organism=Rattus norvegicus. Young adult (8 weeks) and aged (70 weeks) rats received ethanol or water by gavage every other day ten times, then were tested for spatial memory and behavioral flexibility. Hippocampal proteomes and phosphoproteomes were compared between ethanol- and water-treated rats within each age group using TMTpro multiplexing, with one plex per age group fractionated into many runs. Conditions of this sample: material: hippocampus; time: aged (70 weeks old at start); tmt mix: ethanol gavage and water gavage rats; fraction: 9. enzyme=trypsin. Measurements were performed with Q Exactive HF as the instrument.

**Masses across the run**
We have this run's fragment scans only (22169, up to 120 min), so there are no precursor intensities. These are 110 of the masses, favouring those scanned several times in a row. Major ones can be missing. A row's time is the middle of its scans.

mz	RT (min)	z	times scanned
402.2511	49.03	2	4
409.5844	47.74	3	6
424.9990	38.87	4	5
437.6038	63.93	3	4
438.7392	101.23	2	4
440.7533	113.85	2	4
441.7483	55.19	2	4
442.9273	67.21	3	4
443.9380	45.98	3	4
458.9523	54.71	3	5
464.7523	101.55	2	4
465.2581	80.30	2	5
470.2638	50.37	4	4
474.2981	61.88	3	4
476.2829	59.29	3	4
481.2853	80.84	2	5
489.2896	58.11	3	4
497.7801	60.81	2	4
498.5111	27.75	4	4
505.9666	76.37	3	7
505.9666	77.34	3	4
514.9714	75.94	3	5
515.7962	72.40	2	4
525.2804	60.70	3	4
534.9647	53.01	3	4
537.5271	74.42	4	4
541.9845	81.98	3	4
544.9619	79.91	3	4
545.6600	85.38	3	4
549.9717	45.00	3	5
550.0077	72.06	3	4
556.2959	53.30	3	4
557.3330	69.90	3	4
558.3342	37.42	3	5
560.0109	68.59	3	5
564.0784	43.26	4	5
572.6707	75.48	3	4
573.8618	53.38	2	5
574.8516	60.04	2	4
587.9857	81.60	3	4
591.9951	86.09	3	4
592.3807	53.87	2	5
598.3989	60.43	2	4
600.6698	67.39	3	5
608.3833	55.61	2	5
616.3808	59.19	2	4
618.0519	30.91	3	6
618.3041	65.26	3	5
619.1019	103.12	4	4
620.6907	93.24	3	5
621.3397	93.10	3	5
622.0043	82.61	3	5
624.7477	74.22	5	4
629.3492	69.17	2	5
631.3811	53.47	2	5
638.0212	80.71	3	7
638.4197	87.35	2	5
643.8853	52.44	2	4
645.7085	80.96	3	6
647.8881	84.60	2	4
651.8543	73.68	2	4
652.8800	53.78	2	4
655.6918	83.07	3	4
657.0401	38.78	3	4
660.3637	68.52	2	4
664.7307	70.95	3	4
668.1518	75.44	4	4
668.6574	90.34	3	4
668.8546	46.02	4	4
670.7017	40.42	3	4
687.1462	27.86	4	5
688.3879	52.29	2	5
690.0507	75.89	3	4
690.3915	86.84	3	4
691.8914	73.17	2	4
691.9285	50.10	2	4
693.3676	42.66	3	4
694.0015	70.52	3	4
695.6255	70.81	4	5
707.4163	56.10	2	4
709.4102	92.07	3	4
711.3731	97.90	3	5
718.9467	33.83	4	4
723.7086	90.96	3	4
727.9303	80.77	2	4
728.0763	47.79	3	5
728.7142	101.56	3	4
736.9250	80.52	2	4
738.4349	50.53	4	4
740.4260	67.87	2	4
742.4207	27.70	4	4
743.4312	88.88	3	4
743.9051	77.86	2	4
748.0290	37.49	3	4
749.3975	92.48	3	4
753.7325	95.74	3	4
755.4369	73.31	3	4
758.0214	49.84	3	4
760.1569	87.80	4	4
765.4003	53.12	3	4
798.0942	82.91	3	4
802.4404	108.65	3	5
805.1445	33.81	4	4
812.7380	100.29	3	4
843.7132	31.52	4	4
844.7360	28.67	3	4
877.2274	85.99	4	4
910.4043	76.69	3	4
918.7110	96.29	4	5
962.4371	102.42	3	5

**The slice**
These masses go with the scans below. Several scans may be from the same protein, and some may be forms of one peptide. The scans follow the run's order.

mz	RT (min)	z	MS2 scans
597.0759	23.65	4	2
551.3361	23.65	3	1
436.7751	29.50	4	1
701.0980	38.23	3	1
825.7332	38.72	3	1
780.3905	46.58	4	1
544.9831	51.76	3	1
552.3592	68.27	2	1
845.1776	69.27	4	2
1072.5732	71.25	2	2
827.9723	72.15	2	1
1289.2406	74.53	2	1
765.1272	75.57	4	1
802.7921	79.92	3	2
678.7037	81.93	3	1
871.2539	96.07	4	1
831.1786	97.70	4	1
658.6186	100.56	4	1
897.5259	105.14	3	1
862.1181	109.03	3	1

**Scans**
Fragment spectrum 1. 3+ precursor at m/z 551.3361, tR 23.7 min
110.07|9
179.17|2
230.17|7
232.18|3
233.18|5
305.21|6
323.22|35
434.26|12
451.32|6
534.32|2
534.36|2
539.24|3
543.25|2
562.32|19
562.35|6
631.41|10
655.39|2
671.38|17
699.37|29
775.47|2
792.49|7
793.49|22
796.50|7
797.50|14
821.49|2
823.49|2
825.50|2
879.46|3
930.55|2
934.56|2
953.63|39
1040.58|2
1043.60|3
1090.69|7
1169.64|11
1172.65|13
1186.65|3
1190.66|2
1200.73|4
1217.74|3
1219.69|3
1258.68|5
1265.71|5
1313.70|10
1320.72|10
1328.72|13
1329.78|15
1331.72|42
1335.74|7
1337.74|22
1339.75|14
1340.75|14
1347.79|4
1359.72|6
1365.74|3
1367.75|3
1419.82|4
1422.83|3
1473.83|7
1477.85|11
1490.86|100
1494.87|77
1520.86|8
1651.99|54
Ion assignments: none
Possible peptides: none found

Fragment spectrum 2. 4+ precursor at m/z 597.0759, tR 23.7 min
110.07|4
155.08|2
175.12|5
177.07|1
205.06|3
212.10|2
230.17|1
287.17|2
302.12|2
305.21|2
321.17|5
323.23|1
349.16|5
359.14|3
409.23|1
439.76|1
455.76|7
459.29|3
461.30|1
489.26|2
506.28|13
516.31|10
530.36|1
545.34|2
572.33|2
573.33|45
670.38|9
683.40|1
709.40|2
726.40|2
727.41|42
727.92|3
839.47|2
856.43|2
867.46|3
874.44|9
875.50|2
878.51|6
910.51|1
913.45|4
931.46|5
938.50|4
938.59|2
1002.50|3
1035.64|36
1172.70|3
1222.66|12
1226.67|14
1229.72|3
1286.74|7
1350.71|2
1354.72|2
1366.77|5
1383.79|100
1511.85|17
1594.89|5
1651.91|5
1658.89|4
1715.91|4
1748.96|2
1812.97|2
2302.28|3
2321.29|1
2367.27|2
Ion assignments:
y1 175.12
y3 409.23
y4 506.28
y5 938.59
y6 1035.64
y7 1172.70
y8 1229.72
y9 1286.74
y10 1383.79
y11^2+ 727.92
y12 1511.85
y13 1658.89
y14 1715.91
y15 1812.97
b2 459.29
b3 516.31
b4 573.33
b5 670.38
b6 727.41
b7 874.44
b8 931.46
b9 1002.50
y4-NH3 489.26
y10-NH3 1366.77
y13-CH4SO 1594.89
y14-CH4SO 1651.91
y15-CH4SO 1748.96
b6-H2O 709.40
b7-H2O 856.43
b8-CH4SO 867.46
b8-H2O 913.45
b9-CH4SO 938.50
a4 545.34
int(GP) 155.08
int(GM(ox)-CO) 177.07
int(GM(ox)) 205.06
int(GGP) 212.10
int(PGM(ox)) 302.12
int(PGGH) 349.16
int(GPGM(ox)) 359.14
int(PK(tmtpro)) 530.36
int(PGGHPK(tmtpro)) 878.51
imm(H) 110.07
tag ion 305.21
Possible peptides:
  (tmtpro)-PGGGPGM(ox)GAPGGHPK(tmtpro)PPHR (prob. 99%)

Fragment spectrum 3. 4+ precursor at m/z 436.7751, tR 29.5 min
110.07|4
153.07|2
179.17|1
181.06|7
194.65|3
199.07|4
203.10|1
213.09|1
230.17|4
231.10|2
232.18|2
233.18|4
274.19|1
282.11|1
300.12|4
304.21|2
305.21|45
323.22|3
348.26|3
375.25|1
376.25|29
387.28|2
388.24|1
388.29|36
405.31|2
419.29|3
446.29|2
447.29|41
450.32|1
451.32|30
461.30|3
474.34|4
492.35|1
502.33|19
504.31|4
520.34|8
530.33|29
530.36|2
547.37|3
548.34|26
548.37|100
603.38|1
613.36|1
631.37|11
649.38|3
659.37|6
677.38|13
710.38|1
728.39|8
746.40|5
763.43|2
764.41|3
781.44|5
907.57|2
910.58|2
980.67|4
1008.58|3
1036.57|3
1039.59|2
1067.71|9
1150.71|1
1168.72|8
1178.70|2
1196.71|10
Ion assignments:
y1 451.32
y2 548.37
y3 980.67
y4 1067.71
b1 376.25
b2 447.29
b3 548.34
b4 677.38
b5 764.41
b6 1196.71
y2-H2O 530.36
b3-H2O 530.33
b4-H2O 659.37
b5-H2O 746.40
b6-H2O 1178.70
a1 348.26
a2 419.29
a3 520.34
a4 649.38
a6 1168.72
int(TE-CO) 203.10
int(TE-H2O) 213.09
int(TE) 231.10
tag ion 305.21
Possible peptides:
  (tmtpro)-AATESK(tmtpro)PK(tmtpro) (prob. 99%)

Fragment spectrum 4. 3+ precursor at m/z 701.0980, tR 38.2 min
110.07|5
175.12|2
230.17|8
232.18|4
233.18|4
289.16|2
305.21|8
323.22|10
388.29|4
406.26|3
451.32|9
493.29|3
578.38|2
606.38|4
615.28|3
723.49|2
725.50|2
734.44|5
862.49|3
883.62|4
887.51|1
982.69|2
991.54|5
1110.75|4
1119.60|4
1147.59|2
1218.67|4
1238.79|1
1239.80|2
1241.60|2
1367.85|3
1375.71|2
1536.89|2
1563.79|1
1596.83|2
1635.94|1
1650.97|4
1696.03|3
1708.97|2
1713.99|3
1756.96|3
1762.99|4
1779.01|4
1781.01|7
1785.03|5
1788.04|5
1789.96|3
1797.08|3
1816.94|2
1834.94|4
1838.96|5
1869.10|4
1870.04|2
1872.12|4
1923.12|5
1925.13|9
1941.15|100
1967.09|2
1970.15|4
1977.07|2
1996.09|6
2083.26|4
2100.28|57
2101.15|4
Ion assignments:
y1 451.32
y2 883.62
y3 982.69
y4 1110.75
y5 1239.80
y6 1367.85
y9 1696.03
b1 406.26
b2 493.29
b3 606.38
b4 734.44
b5 862.49
b6 991.54
b7 1119.60
b8 1218.67
b9 1650.97
a3 578.38
tag ion 305.21
Possible peptides:
  (tmtpro)-TSLQQEQVK(tmtpro)K(tmtpro) (prob. 99%)

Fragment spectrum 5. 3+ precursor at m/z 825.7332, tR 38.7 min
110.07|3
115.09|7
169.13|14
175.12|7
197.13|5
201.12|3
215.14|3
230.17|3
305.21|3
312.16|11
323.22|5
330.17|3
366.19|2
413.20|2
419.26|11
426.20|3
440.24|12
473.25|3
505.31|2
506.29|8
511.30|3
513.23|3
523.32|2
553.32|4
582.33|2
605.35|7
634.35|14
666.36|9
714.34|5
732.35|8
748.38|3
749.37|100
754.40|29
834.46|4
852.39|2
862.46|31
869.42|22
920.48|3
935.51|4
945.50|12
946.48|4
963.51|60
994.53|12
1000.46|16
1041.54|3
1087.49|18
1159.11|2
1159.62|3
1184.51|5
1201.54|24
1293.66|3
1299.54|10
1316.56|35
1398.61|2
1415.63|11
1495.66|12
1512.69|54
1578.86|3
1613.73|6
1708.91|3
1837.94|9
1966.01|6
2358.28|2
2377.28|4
Ion assignments:
y1 175.12
y3 440.24
y4 553.32
y6 754.40
y7 869.42
y8 1000.46
y9 1087.49
y10 1201.54
y11 1316.56
y12 1415.63
y13 1512.69
y14 1613.73
b1 419.26
b2 506.29
b3 634.35
b4 749.37
b5 862.46
b6 963.51
b8 1159.62
y7-NH3 852.39
y10-NH3 1184.51
y11-NH3 1299.54
y12-NH3 1398.61
y13-NH3 1495.66
b4-NH3 732.35
b6-H2O 945.50
b6-NH3 946.48
a5 834.46
a6 935.51
int(PV-CO) 169.13
int(PV) 197.13
int(IT) 215.14
int(PVD) 312.16
int(DIT) 330.17
int(TPVD) 413.20
int(PVDN) 426.20
int(PVDNS) 513.23
imm(H) 110.07
tag ion 305.21
Possible peptides:
  (tmtpro)-NSQDITPVDNSMDSNIHQR (prob. 99%)

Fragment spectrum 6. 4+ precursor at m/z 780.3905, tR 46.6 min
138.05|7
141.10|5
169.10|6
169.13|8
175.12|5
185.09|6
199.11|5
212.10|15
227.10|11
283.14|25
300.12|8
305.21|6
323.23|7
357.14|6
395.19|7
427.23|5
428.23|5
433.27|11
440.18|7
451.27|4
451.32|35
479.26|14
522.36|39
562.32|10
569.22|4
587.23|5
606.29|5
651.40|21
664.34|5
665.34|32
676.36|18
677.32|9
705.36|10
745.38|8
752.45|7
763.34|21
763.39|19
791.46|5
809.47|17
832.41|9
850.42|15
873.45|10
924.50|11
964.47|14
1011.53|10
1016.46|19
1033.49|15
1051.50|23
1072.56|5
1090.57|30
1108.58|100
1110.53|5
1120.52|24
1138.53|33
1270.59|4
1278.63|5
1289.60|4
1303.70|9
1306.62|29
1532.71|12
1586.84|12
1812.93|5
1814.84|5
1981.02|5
Ion assignments:
y1 451.32
y2 522.36
y3 651.40
y4 752.45
y5 809.47
y6 924.50
y7 1011.53
y8 1108.58
y13 1586.84
y15 1812.93
y17 1981.02
b1 433.27
b2 562.32
b3 676.36
b4 763.39
b5 850.42
b6 964.47
b7 1051.50
b8 1138.53
b10 1306.62
b12 1532.71
b15 1814.84
y5-H2O 791.46
y8-H2O 1090.57
b5-H2O 832.41
b7-H2O 1033.49
b8-H2O 1120.52
b10-NH3 1289.60
a8 1110.53
a10 1278.63
int(PA-CO) 141.10
int(PA) 169.10
int(SP) 185.09
int(PE-CO) 199.11
int(PN) 212.10
int(PE) 227.10
int(PNA) 283.14
int(PSD) 300.12
int(PSDG) 357.14
int(PAPE) 395.19
int(PNAPV) 479.26
int(PSDGTE) 587.23
int(PAPEPN) 606.29
tag ion 305.21
Possible peptides:
  (tmtpro)-QENSSNSSPAPEPNAPVPSDGTEAK(tmtpro) (prob. 99%)

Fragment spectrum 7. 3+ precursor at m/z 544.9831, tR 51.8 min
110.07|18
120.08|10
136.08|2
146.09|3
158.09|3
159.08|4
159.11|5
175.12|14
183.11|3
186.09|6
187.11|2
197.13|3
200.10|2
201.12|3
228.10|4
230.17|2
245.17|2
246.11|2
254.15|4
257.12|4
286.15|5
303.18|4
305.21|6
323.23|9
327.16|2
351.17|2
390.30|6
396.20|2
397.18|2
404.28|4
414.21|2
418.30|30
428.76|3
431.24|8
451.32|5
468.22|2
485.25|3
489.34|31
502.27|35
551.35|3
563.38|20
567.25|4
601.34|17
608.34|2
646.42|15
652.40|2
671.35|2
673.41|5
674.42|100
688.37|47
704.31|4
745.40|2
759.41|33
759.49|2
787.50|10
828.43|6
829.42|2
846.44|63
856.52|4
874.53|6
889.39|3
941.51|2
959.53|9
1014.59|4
Ion assignments:
y1 175.12
y2 303.18
y3 431.24
y4 502.27
y5 601.34
y6 688.37
y7 759.41
y8 846.44
y9 959.53
b1 418.30
b2 489.34
b4 674.42
b5 787.50
b6 874.53
y1-NH3 158.09
y2-NH3 286.15
y3-NH3 414.21
y4-NH3 485.25
y6-NH3 671.35
y8-H2O 828.43
y8-NH3 829.42
y9-H2O 941.51
b6-H2O 856.52
b8-H2O 1014.59
a1 390.30
a4 646.42
int(SA) 159.08
int(SV-CO) 159.11
int(IS-H2O) 183.11
int(GQ) 186.09
int(SV) 187.11
int(AQ) 200.10
int(IS) 201.12
int(SAS-H2O) 228.10
int(SAS) 246.11
int(QQ) 257.12
tag ion 305.21
Possible peptides:
  (tmtpro)-IAGQISASVAQQR (prob. 99%)

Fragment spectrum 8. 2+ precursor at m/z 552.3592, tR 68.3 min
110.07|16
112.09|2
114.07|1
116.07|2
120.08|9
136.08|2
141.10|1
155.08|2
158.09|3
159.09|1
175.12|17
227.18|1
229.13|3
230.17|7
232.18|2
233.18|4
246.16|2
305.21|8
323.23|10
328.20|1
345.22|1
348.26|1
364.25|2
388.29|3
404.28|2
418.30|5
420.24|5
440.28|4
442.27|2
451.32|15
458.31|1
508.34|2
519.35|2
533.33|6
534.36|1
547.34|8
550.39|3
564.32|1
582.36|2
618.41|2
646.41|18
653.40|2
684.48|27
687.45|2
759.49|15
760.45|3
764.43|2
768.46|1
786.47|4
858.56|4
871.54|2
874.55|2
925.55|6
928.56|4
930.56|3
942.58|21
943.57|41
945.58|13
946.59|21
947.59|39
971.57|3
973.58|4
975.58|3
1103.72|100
Ion assignments:
y1 175.12
y2 246.16
y3 345.22
y4 458.31
y6 684.48
b1 420.24
b2 533.33
b3 646.41
b4 759.49
b5 858.56
y1-NH3 158.09
y2-NH3 229.13
y3-NH3 328.20
a3 618.41
imm(R-NH3) 112.09
tag ion 305.21
Possible peptides:
  (tmtpro)-DLLLVAR (prob. 99%)

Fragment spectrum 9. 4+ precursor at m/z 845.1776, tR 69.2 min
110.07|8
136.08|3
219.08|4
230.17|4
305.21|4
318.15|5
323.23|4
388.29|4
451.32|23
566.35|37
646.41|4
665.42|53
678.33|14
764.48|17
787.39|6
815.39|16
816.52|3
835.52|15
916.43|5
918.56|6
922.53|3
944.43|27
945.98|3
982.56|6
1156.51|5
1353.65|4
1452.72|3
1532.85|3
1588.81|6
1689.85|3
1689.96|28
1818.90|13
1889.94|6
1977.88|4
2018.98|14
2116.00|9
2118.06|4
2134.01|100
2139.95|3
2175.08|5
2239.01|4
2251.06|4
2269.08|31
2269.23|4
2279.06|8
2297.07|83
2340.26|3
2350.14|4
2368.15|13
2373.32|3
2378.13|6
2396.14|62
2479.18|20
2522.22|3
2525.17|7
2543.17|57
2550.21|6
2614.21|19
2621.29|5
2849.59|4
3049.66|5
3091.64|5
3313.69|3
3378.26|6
Ion assignments:
y1 451.32
y2 566.35
y3 665.42
y4 764.48
y5 835.52
y6 982.56
b3 678.33
b4 815.39
b5 944.43
b7 1156.51
b8 1588.81
b9 1689.85
b10 1818.90
b11 1889.94
b12 2018.98
b13 2134.01
b14 2297.07
b15 2396.14
b16 2543.17
b17 2614.21
y6-CH4SO 918.56
b13-H2O 2116.00
b14-H2O 2279.06
b15-H2O 2378.13
b16-CH4SO 2479.18
b16-H2O 2525.17
b17-CH4SO 2550.21
a4 787.39
a5 916.43
a14 2269.08
a15 2368.15
int(M(ox)A) 219.08
int(VM(ox)A) 318.15
imm(H) 110.07
imm(Y) 136.08
tag ion 305.21
Possible peptides:
  (tmtpro)-EEDHEPDK(tmtpro)TEAEDYVM(ox)AVVDK(tmtpro) (prob. 99%)

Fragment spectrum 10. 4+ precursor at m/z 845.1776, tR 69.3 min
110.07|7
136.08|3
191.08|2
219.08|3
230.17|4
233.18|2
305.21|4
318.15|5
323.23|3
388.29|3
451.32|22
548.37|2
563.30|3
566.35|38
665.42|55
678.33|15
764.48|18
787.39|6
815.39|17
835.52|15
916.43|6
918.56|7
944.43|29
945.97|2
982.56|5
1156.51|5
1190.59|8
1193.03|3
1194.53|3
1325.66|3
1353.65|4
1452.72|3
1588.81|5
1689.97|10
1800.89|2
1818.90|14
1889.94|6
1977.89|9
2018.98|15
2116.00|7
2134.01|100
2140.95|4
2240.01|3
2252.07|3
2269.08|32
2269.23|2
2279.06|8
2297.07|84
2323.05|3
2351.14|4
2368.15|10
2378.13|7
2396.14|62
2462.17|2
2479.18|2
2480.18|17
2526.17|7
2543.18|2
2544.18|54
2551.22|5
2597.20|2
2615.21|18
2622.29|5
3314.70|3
The same precursor as scan 9 and at about the same time. The peaks in common include that scan's b15, b16, y1, y2, y3, y4, y5 and y6.
Ion assignments:
y1 451.32
y2 566.35
y3 665.42
y4 764.48
y5 835.52
y6 982.56
b2 563.30
b3 678.33
b4 815.39
b5 944.43
b7 1156.51
b8 1588.81
b10 1818.90
b11 1889.94
b12 2018.98
b13 2134.01
b14 2297.07
b15 2396.14
b16 2543.18
y6-CH4SO 918.56
b10-H2O 1800.89
b13-H2O 2116.00
b14-H2O 2279.06
b15-H2O 2378.13
b16-CH4SO 2479.18
b16-NH3 2526.17
b17-NH3 2597.20
a4 787.39
a5 916.43
a14 2269.08
a15 2368.15
int(M(ox)A-CO) 191.08
int(M(ox)A) 219.08
int(VM(ox)A) 318.15
imm(H) 110.07
imm(Y) 136.08
tag ion 305.21
Possible peptides:
  (tmtpro)-EEDHEPDK(tmtpro)TEAEDYVM(ox)AVVDK(tmtpro) (prob. 99%)

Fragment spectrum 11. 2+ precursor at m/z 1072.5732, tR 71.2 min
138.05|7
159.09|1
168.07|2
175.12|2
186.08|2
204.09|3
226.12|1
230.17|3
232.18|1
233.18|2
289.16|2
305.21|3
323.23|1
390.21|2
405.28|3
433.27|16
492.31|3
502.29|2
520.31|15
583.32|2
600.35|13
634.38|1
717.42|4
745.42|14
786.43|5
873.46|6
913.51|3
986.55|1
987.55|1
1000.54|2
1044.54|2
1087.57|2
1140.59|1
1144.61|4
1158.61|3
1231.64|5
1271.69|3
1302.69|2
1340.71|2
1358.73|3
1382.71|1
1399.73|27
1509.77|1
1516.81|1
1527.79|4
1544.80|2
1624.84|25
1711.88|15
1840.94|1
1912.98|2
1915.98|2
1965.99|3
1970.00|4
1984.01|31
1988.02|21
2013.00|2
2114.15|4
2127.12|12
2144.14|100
Ion assignments:
y1 175.12
y3 289.16
y4 390.21
y6 600.35
y7 786.43
y8 873.46
y9 986.55
y11 1144.61
y12 1231.64
y13 1302.69
y14 1399.73
y15 1527.79
y16 1624.84
y17 1711.88
b1 433.27
b2 520.31
b4 745.42
b6 913.51
b7 1000.54
b8 1087.57
b9 1158.61
b10 1271.69
b11 1358.73
b12 1544.80
y6-NH3 583.32
y14-NH3 1382.71
y15-H2O 1509.77
b2-H2O 502.29
b9-H2O 1140.59
b11-H2O 1340.71
a1 405.28
a2 492.31
a4 717.42
a12 1516.81
precursor 2144.14
int(PQ) 226.12
imm(W) 159.09
tag ion 305.21
y9 isotope 987.55
Possible peptides:
  (tmtpro)-QSPQPASSALSWPITGGR (prob. 99%)

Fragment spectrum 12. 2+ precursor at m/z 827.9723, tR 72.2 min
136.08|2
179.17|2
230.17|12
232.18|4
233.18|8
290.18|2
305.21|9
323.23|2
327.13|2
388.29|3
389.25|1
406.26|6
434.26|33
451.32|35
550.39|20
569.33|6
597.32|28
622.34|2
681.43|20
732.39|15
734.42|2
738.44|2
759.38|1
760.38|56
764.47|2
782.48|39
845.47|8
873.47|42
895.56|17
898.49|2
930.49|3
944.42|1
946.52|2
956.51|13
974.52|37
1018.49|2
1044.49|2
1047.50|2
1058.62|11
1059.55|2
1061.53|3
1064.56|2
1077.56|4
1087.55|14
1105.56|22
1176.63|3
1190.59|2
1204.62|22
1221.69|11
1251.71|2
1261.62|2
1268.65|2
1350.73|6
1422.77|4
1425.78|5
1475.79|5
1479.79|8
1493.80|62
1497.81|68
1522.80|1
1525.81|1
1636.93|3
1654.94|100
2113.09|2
Ion assignments:
y1 451.32
y2 550.39
y3 681.43
y4 782.48
y5 895.56
y6 1058.62
y7 1221.69
b1 434.26
b2 597.32
b3 760.38
b4 873.47
b5 974.52
b6 1105.56
b7 1204.62
y4-H2O 764.47
b5-H2O 956.51
b6-H2O 1087.55
a1 406.26
a2 569.33
a3 732.39
a4 845.47
a5 946.52
a6 1077.56
a7 1176.63
precursor 1654.94
int(YY) 327.13
imm(Y) 136.08
tag ion 305.21
Possible peptides:
  (tmtpro)-EYYITMVK(tmtpro) (prob. 99%)

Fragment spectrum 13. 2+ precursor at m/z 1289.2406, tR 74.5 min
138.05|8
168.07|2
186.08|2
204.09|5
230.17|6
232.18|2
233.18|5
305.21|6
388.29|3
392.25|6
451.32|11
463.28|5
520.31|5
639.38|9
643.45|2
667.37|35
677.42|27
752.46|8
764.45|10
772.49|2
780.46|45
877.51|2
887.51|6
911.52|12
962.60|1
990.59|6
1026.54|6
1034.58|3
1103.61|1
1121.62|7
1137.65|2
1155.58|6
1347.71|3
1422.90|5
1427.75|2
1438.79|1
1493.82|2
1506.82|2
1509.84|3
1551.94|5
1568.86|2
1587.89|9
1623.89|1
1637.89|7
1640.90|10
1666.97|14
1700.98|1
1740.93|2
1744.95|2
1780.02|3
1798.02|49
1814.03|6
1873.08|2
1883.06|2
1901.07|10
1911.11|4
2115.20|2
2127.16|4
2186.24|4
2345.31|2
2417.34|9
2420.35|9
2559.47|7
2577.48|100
Ion assignments:
y1 451.32
y3 677.42
y4 764.45
y5 911.52
y6 1026.54
y7 1155.58
y8 1587.89
y9 1700.98
y10 1798.02
y11 1911.11
y13 2115.20
y14 2186.24
b1 392.25
b2 463.28
b3 520.31
b4 667.37
b5 780.46
b6 877.51
b7 990.59
b8 1422.90
b9 1551.94
b10 1666.97
b11 1814.03
b12 1901.07
b14 2127.16
y10-H2O 1780.02
b12-H2O 1883.06
a4 639.38
a5 752.46
a7 962.60
a12 1873.08
precursor 2577.48
int(PIK(tmtpro)) 643.45
int(PIK(tmtpro)E) 772.49
int(PIK(tmtpro)ED) 887.51
int(PIK(tmtpro)EDF) 1034.58
tag ion 305.21
Possible peptides:
  (tmtpro)-SAGFIPIK(tmtpro)EDFSPEK(tmtpro) (prob. 99%)

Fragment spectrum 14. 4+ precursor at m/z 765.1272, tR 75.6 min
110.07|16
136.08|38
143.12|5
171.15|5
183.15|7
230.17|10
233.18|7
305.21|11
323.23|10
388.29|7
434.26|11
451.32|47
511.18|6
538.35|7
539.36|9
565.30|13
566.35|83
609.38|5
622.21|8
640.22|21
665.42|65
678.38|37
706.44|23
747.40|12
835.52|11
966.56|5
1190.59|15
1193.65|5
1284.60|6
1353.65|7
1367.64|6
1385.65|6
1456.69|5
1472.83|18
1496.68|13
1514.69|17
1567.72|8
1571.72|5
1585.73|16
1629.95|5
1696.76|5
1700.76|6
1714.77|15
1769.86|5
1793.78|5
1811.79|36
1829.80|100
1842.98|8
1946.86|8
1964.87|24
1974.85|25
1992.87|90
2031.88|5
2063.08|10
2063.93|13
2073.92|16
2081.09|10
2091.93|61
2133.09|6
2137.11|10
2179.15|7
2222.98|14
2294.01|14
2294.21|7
Compared with scan 9, this peptide measures about 320.20 Da lighter. The peaks in common include that scan's y1, y2, y3 and y5. Moved by the same mass: scan 9's b16 to 2222.98, b17 to 2294.01.
Ion assignments:
y1 451.32
y2 566.35
y3 665.42
y5 835.52
y6 966.56
b4 511.18
b5 640.22
b8 1284.60
b9 1385.65
b10 1514.69
b11 1585.73
b12 1714.77
b13 1829.80
b14 1992.87
b15 2091.93
b16 2222.98
b17 2294.01
b5-H2O 622.21
b9-H2O 1367.64
b10-H2O 1496.68
b11-H2O 1567.72
b12-H2O 1696.76
b13-H2O 1811.79
b14-H2O 1974.85
b15-H2O 2073.92
a14 1964.87
a15 2063.93
imm(H) 110.07
imm(Y) 136.08
tag ion 305.21
Possible peptides:
  EEDHEPDK(tmtpro)TEAEDYVMAVVDK(tmtpro) (prob. 99%)

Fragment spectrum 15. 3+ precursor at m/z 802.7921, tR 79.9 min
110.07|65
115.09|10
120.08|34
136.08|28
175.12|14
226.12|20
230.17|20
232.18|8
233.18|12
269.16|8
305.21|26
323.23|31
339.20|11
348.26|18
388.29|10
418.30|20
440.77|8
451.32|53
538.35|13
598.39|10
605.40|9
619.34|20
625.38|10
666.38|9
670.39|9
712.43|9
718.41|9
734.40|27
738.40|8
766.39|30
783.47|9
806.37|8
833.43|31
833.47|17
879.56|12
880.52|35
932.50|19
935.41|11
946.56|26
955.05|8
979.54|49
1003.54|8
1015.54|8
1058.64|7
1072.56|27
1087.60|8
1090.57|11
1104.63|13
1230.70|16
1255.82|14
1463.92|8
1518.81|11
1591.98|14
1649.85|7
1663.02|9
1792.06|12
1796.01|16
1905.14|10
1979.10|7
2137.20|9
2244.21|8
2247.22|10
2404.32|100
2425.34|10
Ion assignments:
y1 451.32
y2 598.39
y3 712.43
y4 783.47
y5 880.52
y5^2+ 440.77
b5 734.40
b6 833.47
b7 946.56
b10 1230.70
int(GAP) 226.12
imm(F) 120.08
tag ion 305.21
Possible peptides:
  (tmtpro)-GLSGDVLINGAPQPANFK(tmtpro) (prob. 98%)

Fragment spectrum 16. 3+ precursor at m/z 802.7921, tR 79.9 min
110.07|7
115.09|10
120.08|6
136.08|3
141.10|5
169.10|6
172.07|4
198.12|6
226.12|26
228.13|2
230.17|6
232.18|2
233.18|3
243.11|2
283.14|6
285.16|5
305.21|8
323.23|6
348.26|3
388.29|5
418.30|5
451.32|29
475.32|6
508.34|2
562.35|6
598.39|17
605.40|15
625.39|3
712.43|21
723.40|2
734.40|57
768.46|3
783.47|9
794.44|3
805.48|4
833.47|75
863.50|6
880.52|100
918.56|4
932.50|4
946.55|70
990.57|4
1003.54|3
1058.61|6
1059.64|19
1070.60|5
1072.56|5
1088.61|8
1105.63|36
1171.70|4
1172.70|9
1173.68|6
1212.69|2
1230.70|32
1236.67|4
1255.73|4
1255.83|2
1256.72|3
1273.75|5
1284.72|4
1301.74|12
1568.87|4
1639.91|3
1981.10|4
The same precursor as scan 15 and at about the same time. Recurring here: that scan's b6, b7, b10, y1, y2, y3, y4 and y5.
Ion assignments:
y1 451.32
y2 598.39
y3 712.43
y4 783.47
y5 880.52
y7 1105.63
b2 475.32
b3 562.35
b5 734.40
b6 833.47
b7 946.55
b8 1059.64
b9 1173.68
b10 1230.70
b11 1301.74
y5-NH3 863.50
y7-NH3 1088.61
b10-H2O 1212.69
b11-NH3 1284.72
a6 805.48
a7 918.56
a11 1273.75
int(AP-CO) 141.10
int(AP) 169.10
int(NG) 172.07
int(PQ-CO) 198.12
int(PQ) 226.12
int(IN) 228.13
int(NGA) 243.11
int(PAN) 283.14
int(ING) 285.16
imm(F) 120.08
tag ion 305.21
Possible peptides:
  (tmtpro)-GLSGDVLINGAPQPANFK(tmtpro) (prob. 98%)

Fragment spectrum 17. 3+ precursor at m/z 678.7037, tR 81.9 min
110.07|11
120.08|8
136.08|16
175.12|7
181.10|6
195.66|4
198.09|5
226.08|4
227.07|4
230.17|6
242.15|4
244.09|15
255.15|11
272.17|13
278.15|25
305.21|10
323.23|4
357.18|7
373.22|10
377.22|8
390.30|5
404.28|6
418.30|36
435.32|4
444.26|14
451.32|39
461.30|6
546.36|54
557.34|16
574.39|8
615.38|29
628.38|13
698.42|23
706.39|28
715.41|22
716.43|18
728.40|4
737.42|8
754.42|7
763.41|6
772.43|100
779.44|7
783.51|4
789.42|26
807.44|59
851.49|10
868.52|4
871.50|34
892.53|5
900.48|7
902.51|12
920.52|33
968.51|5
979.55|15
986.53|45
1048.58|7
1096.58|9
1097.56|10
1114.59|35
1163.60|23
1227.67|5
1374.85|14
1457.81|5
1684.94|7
Ion assignments:
y1 175.12
y2 272.17
y3 373.22
y4 444.26
y5 557.34
y6 628.38
y7 715.41
y8 772.43
y9 871.50
y10 986.53
y11 1114.59
y12 1227.67
b1 418.30
b2 546.36
b3 706.39
b4 807.44
b5 920.52
b6 1048.58
b7 1163.60
y2-NH3 255.15
y8-H2O 754.42
y10-H2O 968.51
y11-H2O 1096.58
y11-NH3 1097.56
b4-H2O 789.42
b5-H2O 902.51
a1 390.30
a4 779.44
a5 892.53
int(LQ) 242.15
int(QD) 244.09
int(LQD) 357.18
tag ion 305.21
Possible peptides:
  (tmtpro)-IQC(cam)TLQDVGSALATPR (prob. 99%)

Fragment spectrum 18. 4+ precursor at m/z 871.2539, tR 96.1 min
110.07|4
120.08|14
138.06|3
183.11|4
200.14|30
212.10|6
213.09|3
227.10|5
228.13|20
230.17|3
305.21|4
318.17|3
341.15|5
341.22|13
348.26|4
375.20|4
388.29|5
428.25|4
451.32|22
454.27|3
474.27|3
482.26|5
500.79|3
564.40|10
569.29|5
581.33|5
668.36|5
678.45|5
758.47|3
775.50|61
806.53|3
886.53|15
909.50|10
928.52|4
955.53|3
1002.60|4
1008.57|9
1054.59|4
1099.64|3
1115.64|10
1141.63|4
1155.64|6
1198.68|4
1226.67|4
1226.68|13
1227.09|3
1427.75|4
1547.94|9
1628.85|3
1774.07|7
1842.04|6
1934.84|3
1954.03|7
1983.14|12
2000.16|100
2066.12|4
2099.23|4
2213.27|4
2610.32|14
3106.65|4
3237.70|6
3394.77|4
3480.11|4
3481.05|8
Ion assignments:
y1 451.32
y2 564.40
y3 678.45
y4 775.50
y7 1115.64
y8 1547.94
b2 228.13
b3 341.22
b4 428.25
b9 909.50
b10 1008.57
b11 1155.64
y4-NH3 758.47
y5-H2O 886.53
y12-H2O 1983.14
a2 200.14
int(NP) 212.10
int(PD) 213.09
int(PE) 227.10
int(PEN) 341.15
int(FLN) 375.20
int(VFLN) 474.27
int(PDLGV) 482.26
int(PDLGVV) 581.33
imm(F) 120.08
tag ion 305.21
Possible peptides:
  NLISPDLGVVFLNVPENLK(tmtpro)NPEPNIK(tmtpro) (prob. 90%)

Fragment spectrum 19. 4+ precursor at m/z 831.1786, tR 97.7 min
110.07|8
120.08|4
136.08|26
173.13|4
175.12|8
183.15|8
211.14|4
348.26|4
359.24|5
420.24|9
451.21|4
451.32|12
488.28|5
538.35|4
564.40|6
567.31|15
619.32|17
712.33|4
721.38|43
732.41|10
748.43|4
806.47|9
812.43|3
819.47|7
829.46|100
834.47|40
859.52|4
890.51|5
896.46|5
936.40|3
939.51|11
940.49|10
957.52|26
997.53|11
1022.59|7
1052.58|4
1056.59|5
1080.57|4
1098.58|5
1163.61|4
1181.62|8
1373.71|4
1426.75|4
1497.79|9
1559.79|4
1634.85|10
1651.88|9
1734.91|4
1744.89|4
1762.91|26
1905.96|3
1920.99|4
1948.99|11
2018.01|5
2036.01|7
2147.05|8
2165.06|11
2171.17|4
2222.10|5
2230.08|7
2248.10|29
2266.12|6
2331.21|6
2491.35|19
Ion assignments:
y1 175.12
y3 359.24
y4 488.28
y5 619.32
y6 732.41
y7 829.46
y8 957.52
y9 1056.59
y12 1373.71
y13 1559.79
b1 420.24
b2 567.31
b4 721.38
b5 834.47
b6 997.53
b7 1098.58
b10 1426.75
b11 1497.79
b12 1634.85
b13 1762.91
b14 1948.99
b15 2036.01
b16 2165.06
b17 2266.12
y7-NH3 812.43
y8-H2O 939.51
y8-NH3 940.49
b7-H2O 1080.57
b8-H2O 1181.62
b13-H2O 1744.89
b15-H2O 2018.01
b16-H2O 2147.05
b17-H2O 2248.10
a5 806.47
a13 1734.91
a14 1920.99
int(PI-CO) 183.15
int(PI) 211.14
int(NAHQ) 451.21
imm(H) 110.07
imm(F) 120.08
imm(Y) 136.08
Possible peptides:
  (tmtpro)-DFPGIYTTINAHQWSETVQPIMEALR (prob. 99%)

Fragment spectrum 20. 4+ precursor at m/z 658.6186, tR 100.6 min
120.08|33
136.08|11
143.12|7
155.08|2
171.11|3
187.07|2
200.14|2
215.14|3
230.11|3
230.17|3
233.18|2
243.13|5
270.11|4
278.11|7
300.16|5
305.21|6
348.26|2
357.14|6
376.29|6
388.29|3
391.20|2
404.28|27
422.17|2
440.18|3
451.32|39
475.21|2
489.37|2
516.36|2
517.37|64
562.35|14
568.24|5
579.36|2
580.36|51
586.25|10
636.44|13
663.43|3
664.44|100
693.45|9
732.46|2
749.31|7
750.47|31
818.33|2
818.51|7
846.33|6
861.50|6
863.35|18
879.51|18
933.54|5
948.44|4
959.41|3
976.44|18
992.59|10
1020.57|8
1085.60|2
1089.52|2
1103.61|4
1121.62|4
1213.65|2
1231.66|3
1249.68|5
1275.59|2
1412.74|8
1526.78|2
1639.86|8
Ion assignments:
y1 451.32
y2 580.36
y3 693.45
y4 750.47
y5 879.51
y6 992.59
b1 404.28
b2 517.37
b3 664.44
b5 818.51
b6 933.54
b7 1020.57
b8 1121.62
b9 1249.68
b10 1412.74
b11 1526.78
b12 1639.86
y2-H2O 562.35
y4-H2O 732.46
y5-H2O 861.50
b8-H2O 1103.61
b9-H2O 1231.66
a1 376.29
a2 489.37
a3 636.44
int(GL-CO) 143.12
int(PG) 155.08
int(GL) 171.11
int(EG) 187.07
int(LE-CO) 215.14
int(TQ) 230.11
int(LE) 243.13
int(PGN(deam)) 270.11
int(YN) 278.11
int(LEG) 300.16
int(PGN(deam)S) 357.14
int(YNI) 391.20
int(PGN(deam)STQ) 586.25
imm(F) 120.08
imm(Y) 136.08
tag ion 305.21
Possible peptides:
  (tmtpro)-VLFPGN(deam)STQYNILEGLEK(tmtpro) (prob. 99%)

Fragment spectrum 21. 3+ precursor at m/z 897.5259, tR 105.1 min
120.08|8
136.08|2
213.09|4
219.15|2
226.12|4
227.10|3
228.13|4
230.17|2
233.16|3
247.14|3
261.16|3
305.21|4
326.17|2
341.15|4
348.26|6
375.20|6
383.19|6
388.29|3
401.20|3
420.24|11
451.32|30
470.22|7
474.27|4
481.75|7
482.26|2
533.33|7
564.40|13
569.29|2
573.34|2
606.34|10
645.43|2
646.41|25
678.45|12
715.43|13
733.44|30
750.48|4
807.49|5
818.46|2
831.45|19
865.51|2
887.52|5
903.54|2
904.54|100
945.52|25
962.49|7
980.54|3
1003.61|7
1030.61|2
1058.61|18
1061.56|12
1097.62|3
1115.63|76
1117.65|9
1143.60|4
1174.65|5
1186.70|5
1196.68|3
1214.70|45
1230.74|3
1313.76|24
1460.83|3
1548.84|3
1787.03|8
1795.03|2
Relative to scan 18, this peptide measures about 791.43 Da lighter. Shared peaks include that scan's y1, y2 and y3.
Ion assignments:
y1 451.32
y2 564.40
y3 678.45
y4 807.49
y5 904.54
y6 1003.61
y7 1117.65
y8 1230.74
b1 420.24
b2 533.33
b3 646.41
b4 733.44
b6 945.52
b7 1058.61
b8 1115.63
b9 1214.70
b10 1313.76
b11 1460.83
b14 1787.03
y5-NH3 887.52
b4-H2O 715.43
b8-H2O 1097.62
b9-H2O 1196.68
a7 1030.61
a9 1186.70
int(PD) 213.09
int(VF-CO) 219.15
int(PE) 227.10
int(LN) 228.13
int(FL-CO) 233.16
int(VF) 247.14
int(FL) 261.16
int(PDL) 326.17
int(PEN) 341.15
int(FLN) 375.20
int(PDLG) 383.19
int(VFLN) 474.27
int(PDLGV) 482.26
imm(F) 120.08
tag ion 305.21
Possible peptides:
  (tmtpro)-N(deam)LISPDLGVVFLNVPENLK(tmtpro) (prob. 99%)

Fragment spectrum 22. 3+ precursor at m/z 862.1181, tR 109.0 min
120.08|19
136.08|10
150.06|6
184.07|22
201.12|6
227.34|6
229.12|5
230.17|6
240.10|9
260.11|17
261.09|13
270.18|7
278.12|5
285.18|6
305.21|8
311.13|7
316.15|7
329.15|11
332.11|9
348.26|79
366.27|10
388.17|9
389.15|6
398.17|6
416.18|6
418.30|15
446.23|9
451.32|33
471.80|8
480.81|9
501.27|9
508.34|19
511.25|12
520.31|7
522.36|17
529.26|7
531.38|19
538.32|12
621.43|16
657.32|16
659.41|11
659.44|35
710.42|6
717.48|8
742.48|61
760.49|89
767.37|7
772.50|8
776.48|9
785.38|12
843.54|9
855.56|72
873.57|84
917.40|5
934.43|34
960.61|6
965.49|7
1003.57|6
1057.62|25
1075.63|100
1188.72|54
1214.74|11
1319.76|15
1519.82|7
Ion assignments:
y1 150.06
y2 278.12
y9 934.43
b1 418.30
b2 531.38
b3 659.44
b4 760.49
b5 873.57
b6 960.61
b7 1075.63
b8 1188.72
b9 1319.76
y2-H2O 260.11
y2-NH3 261.09
y3-H2O 388.17
y3-NH3 389.15
y9-NH3 917.40
b4-H2O 742.48
b5-H2O 855.56
b7-H2O 1057.62
b11-H2O 1519.82
int(IS) 201.12
int(DL) 229.12
int(ISD) 316.15
int(PSGS) 329.15
int(PSGSS) 416.18
int(PSGSSL) 529.26
tag ion 305.21
Possible peptides:
  (tmtpro)-LLQTISDLMMSLPSGSSLQQM (prob. 99%)

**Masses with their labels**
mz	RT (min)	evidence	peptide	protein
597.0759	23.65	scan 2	(tmtpro)-PGGGPGM(ox)GAPGGHPK(tmtpro)PPHR	Sfpq
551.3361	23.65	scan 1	no label	-
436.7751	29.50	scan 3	(tmtpro)-AATESK(tmtpro)PK(tmtpro)	Map1b
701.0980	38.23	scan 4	(tmtpro)-TSLQQEQVK(tmtpro)K(tmtpro)	Mycbp2
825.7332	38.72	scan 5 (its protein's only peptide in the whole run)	(tmtpro)-NSQDITPVDNSMDSNIHQR	Neo1 (rests on one peptide)
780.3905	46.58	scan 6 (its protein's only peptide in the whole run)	(tmtpro)-QENSSNSSPAPEPNAPVPSDGTEAK(tmtpro)	Bcl7a (rests on one peptide)
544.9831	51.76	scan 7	(tmtpro)-IAGQISASVAQQR	Mycbp2
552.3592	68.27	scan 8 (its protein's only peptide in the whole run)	(tmtpro)-DLLLVAR	Srebf1 (or a close relative) (rests on one peptide)
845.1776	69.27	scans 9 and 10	(tmtpro)-EEDHEPDK(tmtpro)TEAEDYVM(ox)AVVDK(tmtpro)	Map1b
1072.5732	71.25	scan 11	(tmtpro)-QSPQPASSALSWPITGGR	Llgl1
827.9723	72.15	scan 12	(tmtpro)-EYYITMVK(tmtpro)	Dpp6 (or a close relative)
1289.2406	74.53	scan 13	(tmtpro)-SAGFIPIK(tmtpro)EDFSPEK(tmtpro)	Map1b
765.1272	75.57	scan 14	EEDHEPDK(tmtpro)TEAEDYVMAVVDK(tmtpro)	Map1b
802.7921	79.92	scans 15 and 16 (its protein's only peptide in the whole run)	(tmtpro)-GLSGDVLINGAPQPANFK(tmtpro)	Abcg2 (rests on one peptide)
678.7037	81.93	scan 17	(tmtpro)-IQC(cam)TLQDVGSALATPR	Mmab
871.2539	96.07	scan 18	NLISPDLGVVFLNVPENLK(tmtpro)NPEPNIK(tmtpro)	Map1b
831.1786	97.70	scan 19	(tmtpro)-DFPGIYTTINAHQWSETVQPIMEALR	Cops8
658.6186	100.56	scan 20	(tmtpro)-VLFPGN(deam)STQYNILEGLEK(tmtpro)	Map1b
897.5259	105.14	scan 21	(tmtpro)-N(deam)LISPDLGVVFLNVPENLK(tmtpro)	Map1b
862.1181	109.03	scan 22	(tmtpro)-LLQTISDLMMSLPSGSSLQQM	Mycbp2

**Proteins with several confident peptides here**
- Scans 3, 9, 10, 13, 14, 18, 20 and 21: 6 peptides of Microtubule-associated protein 1B (Map1b, P15205). These scans cover residues 348-373, 487-504, 624-631, 1025-1045 and 1454-1468 of its 2461 residues.
- Scans 4, 7 and 22: 3 peptides of RCR-type E3 ubiquitin transferase (Mycbp2, A0A8I6A2N3). These scans cover residues 2431-2440, 3846-3866 and 4070-4082 of its 4865 residues.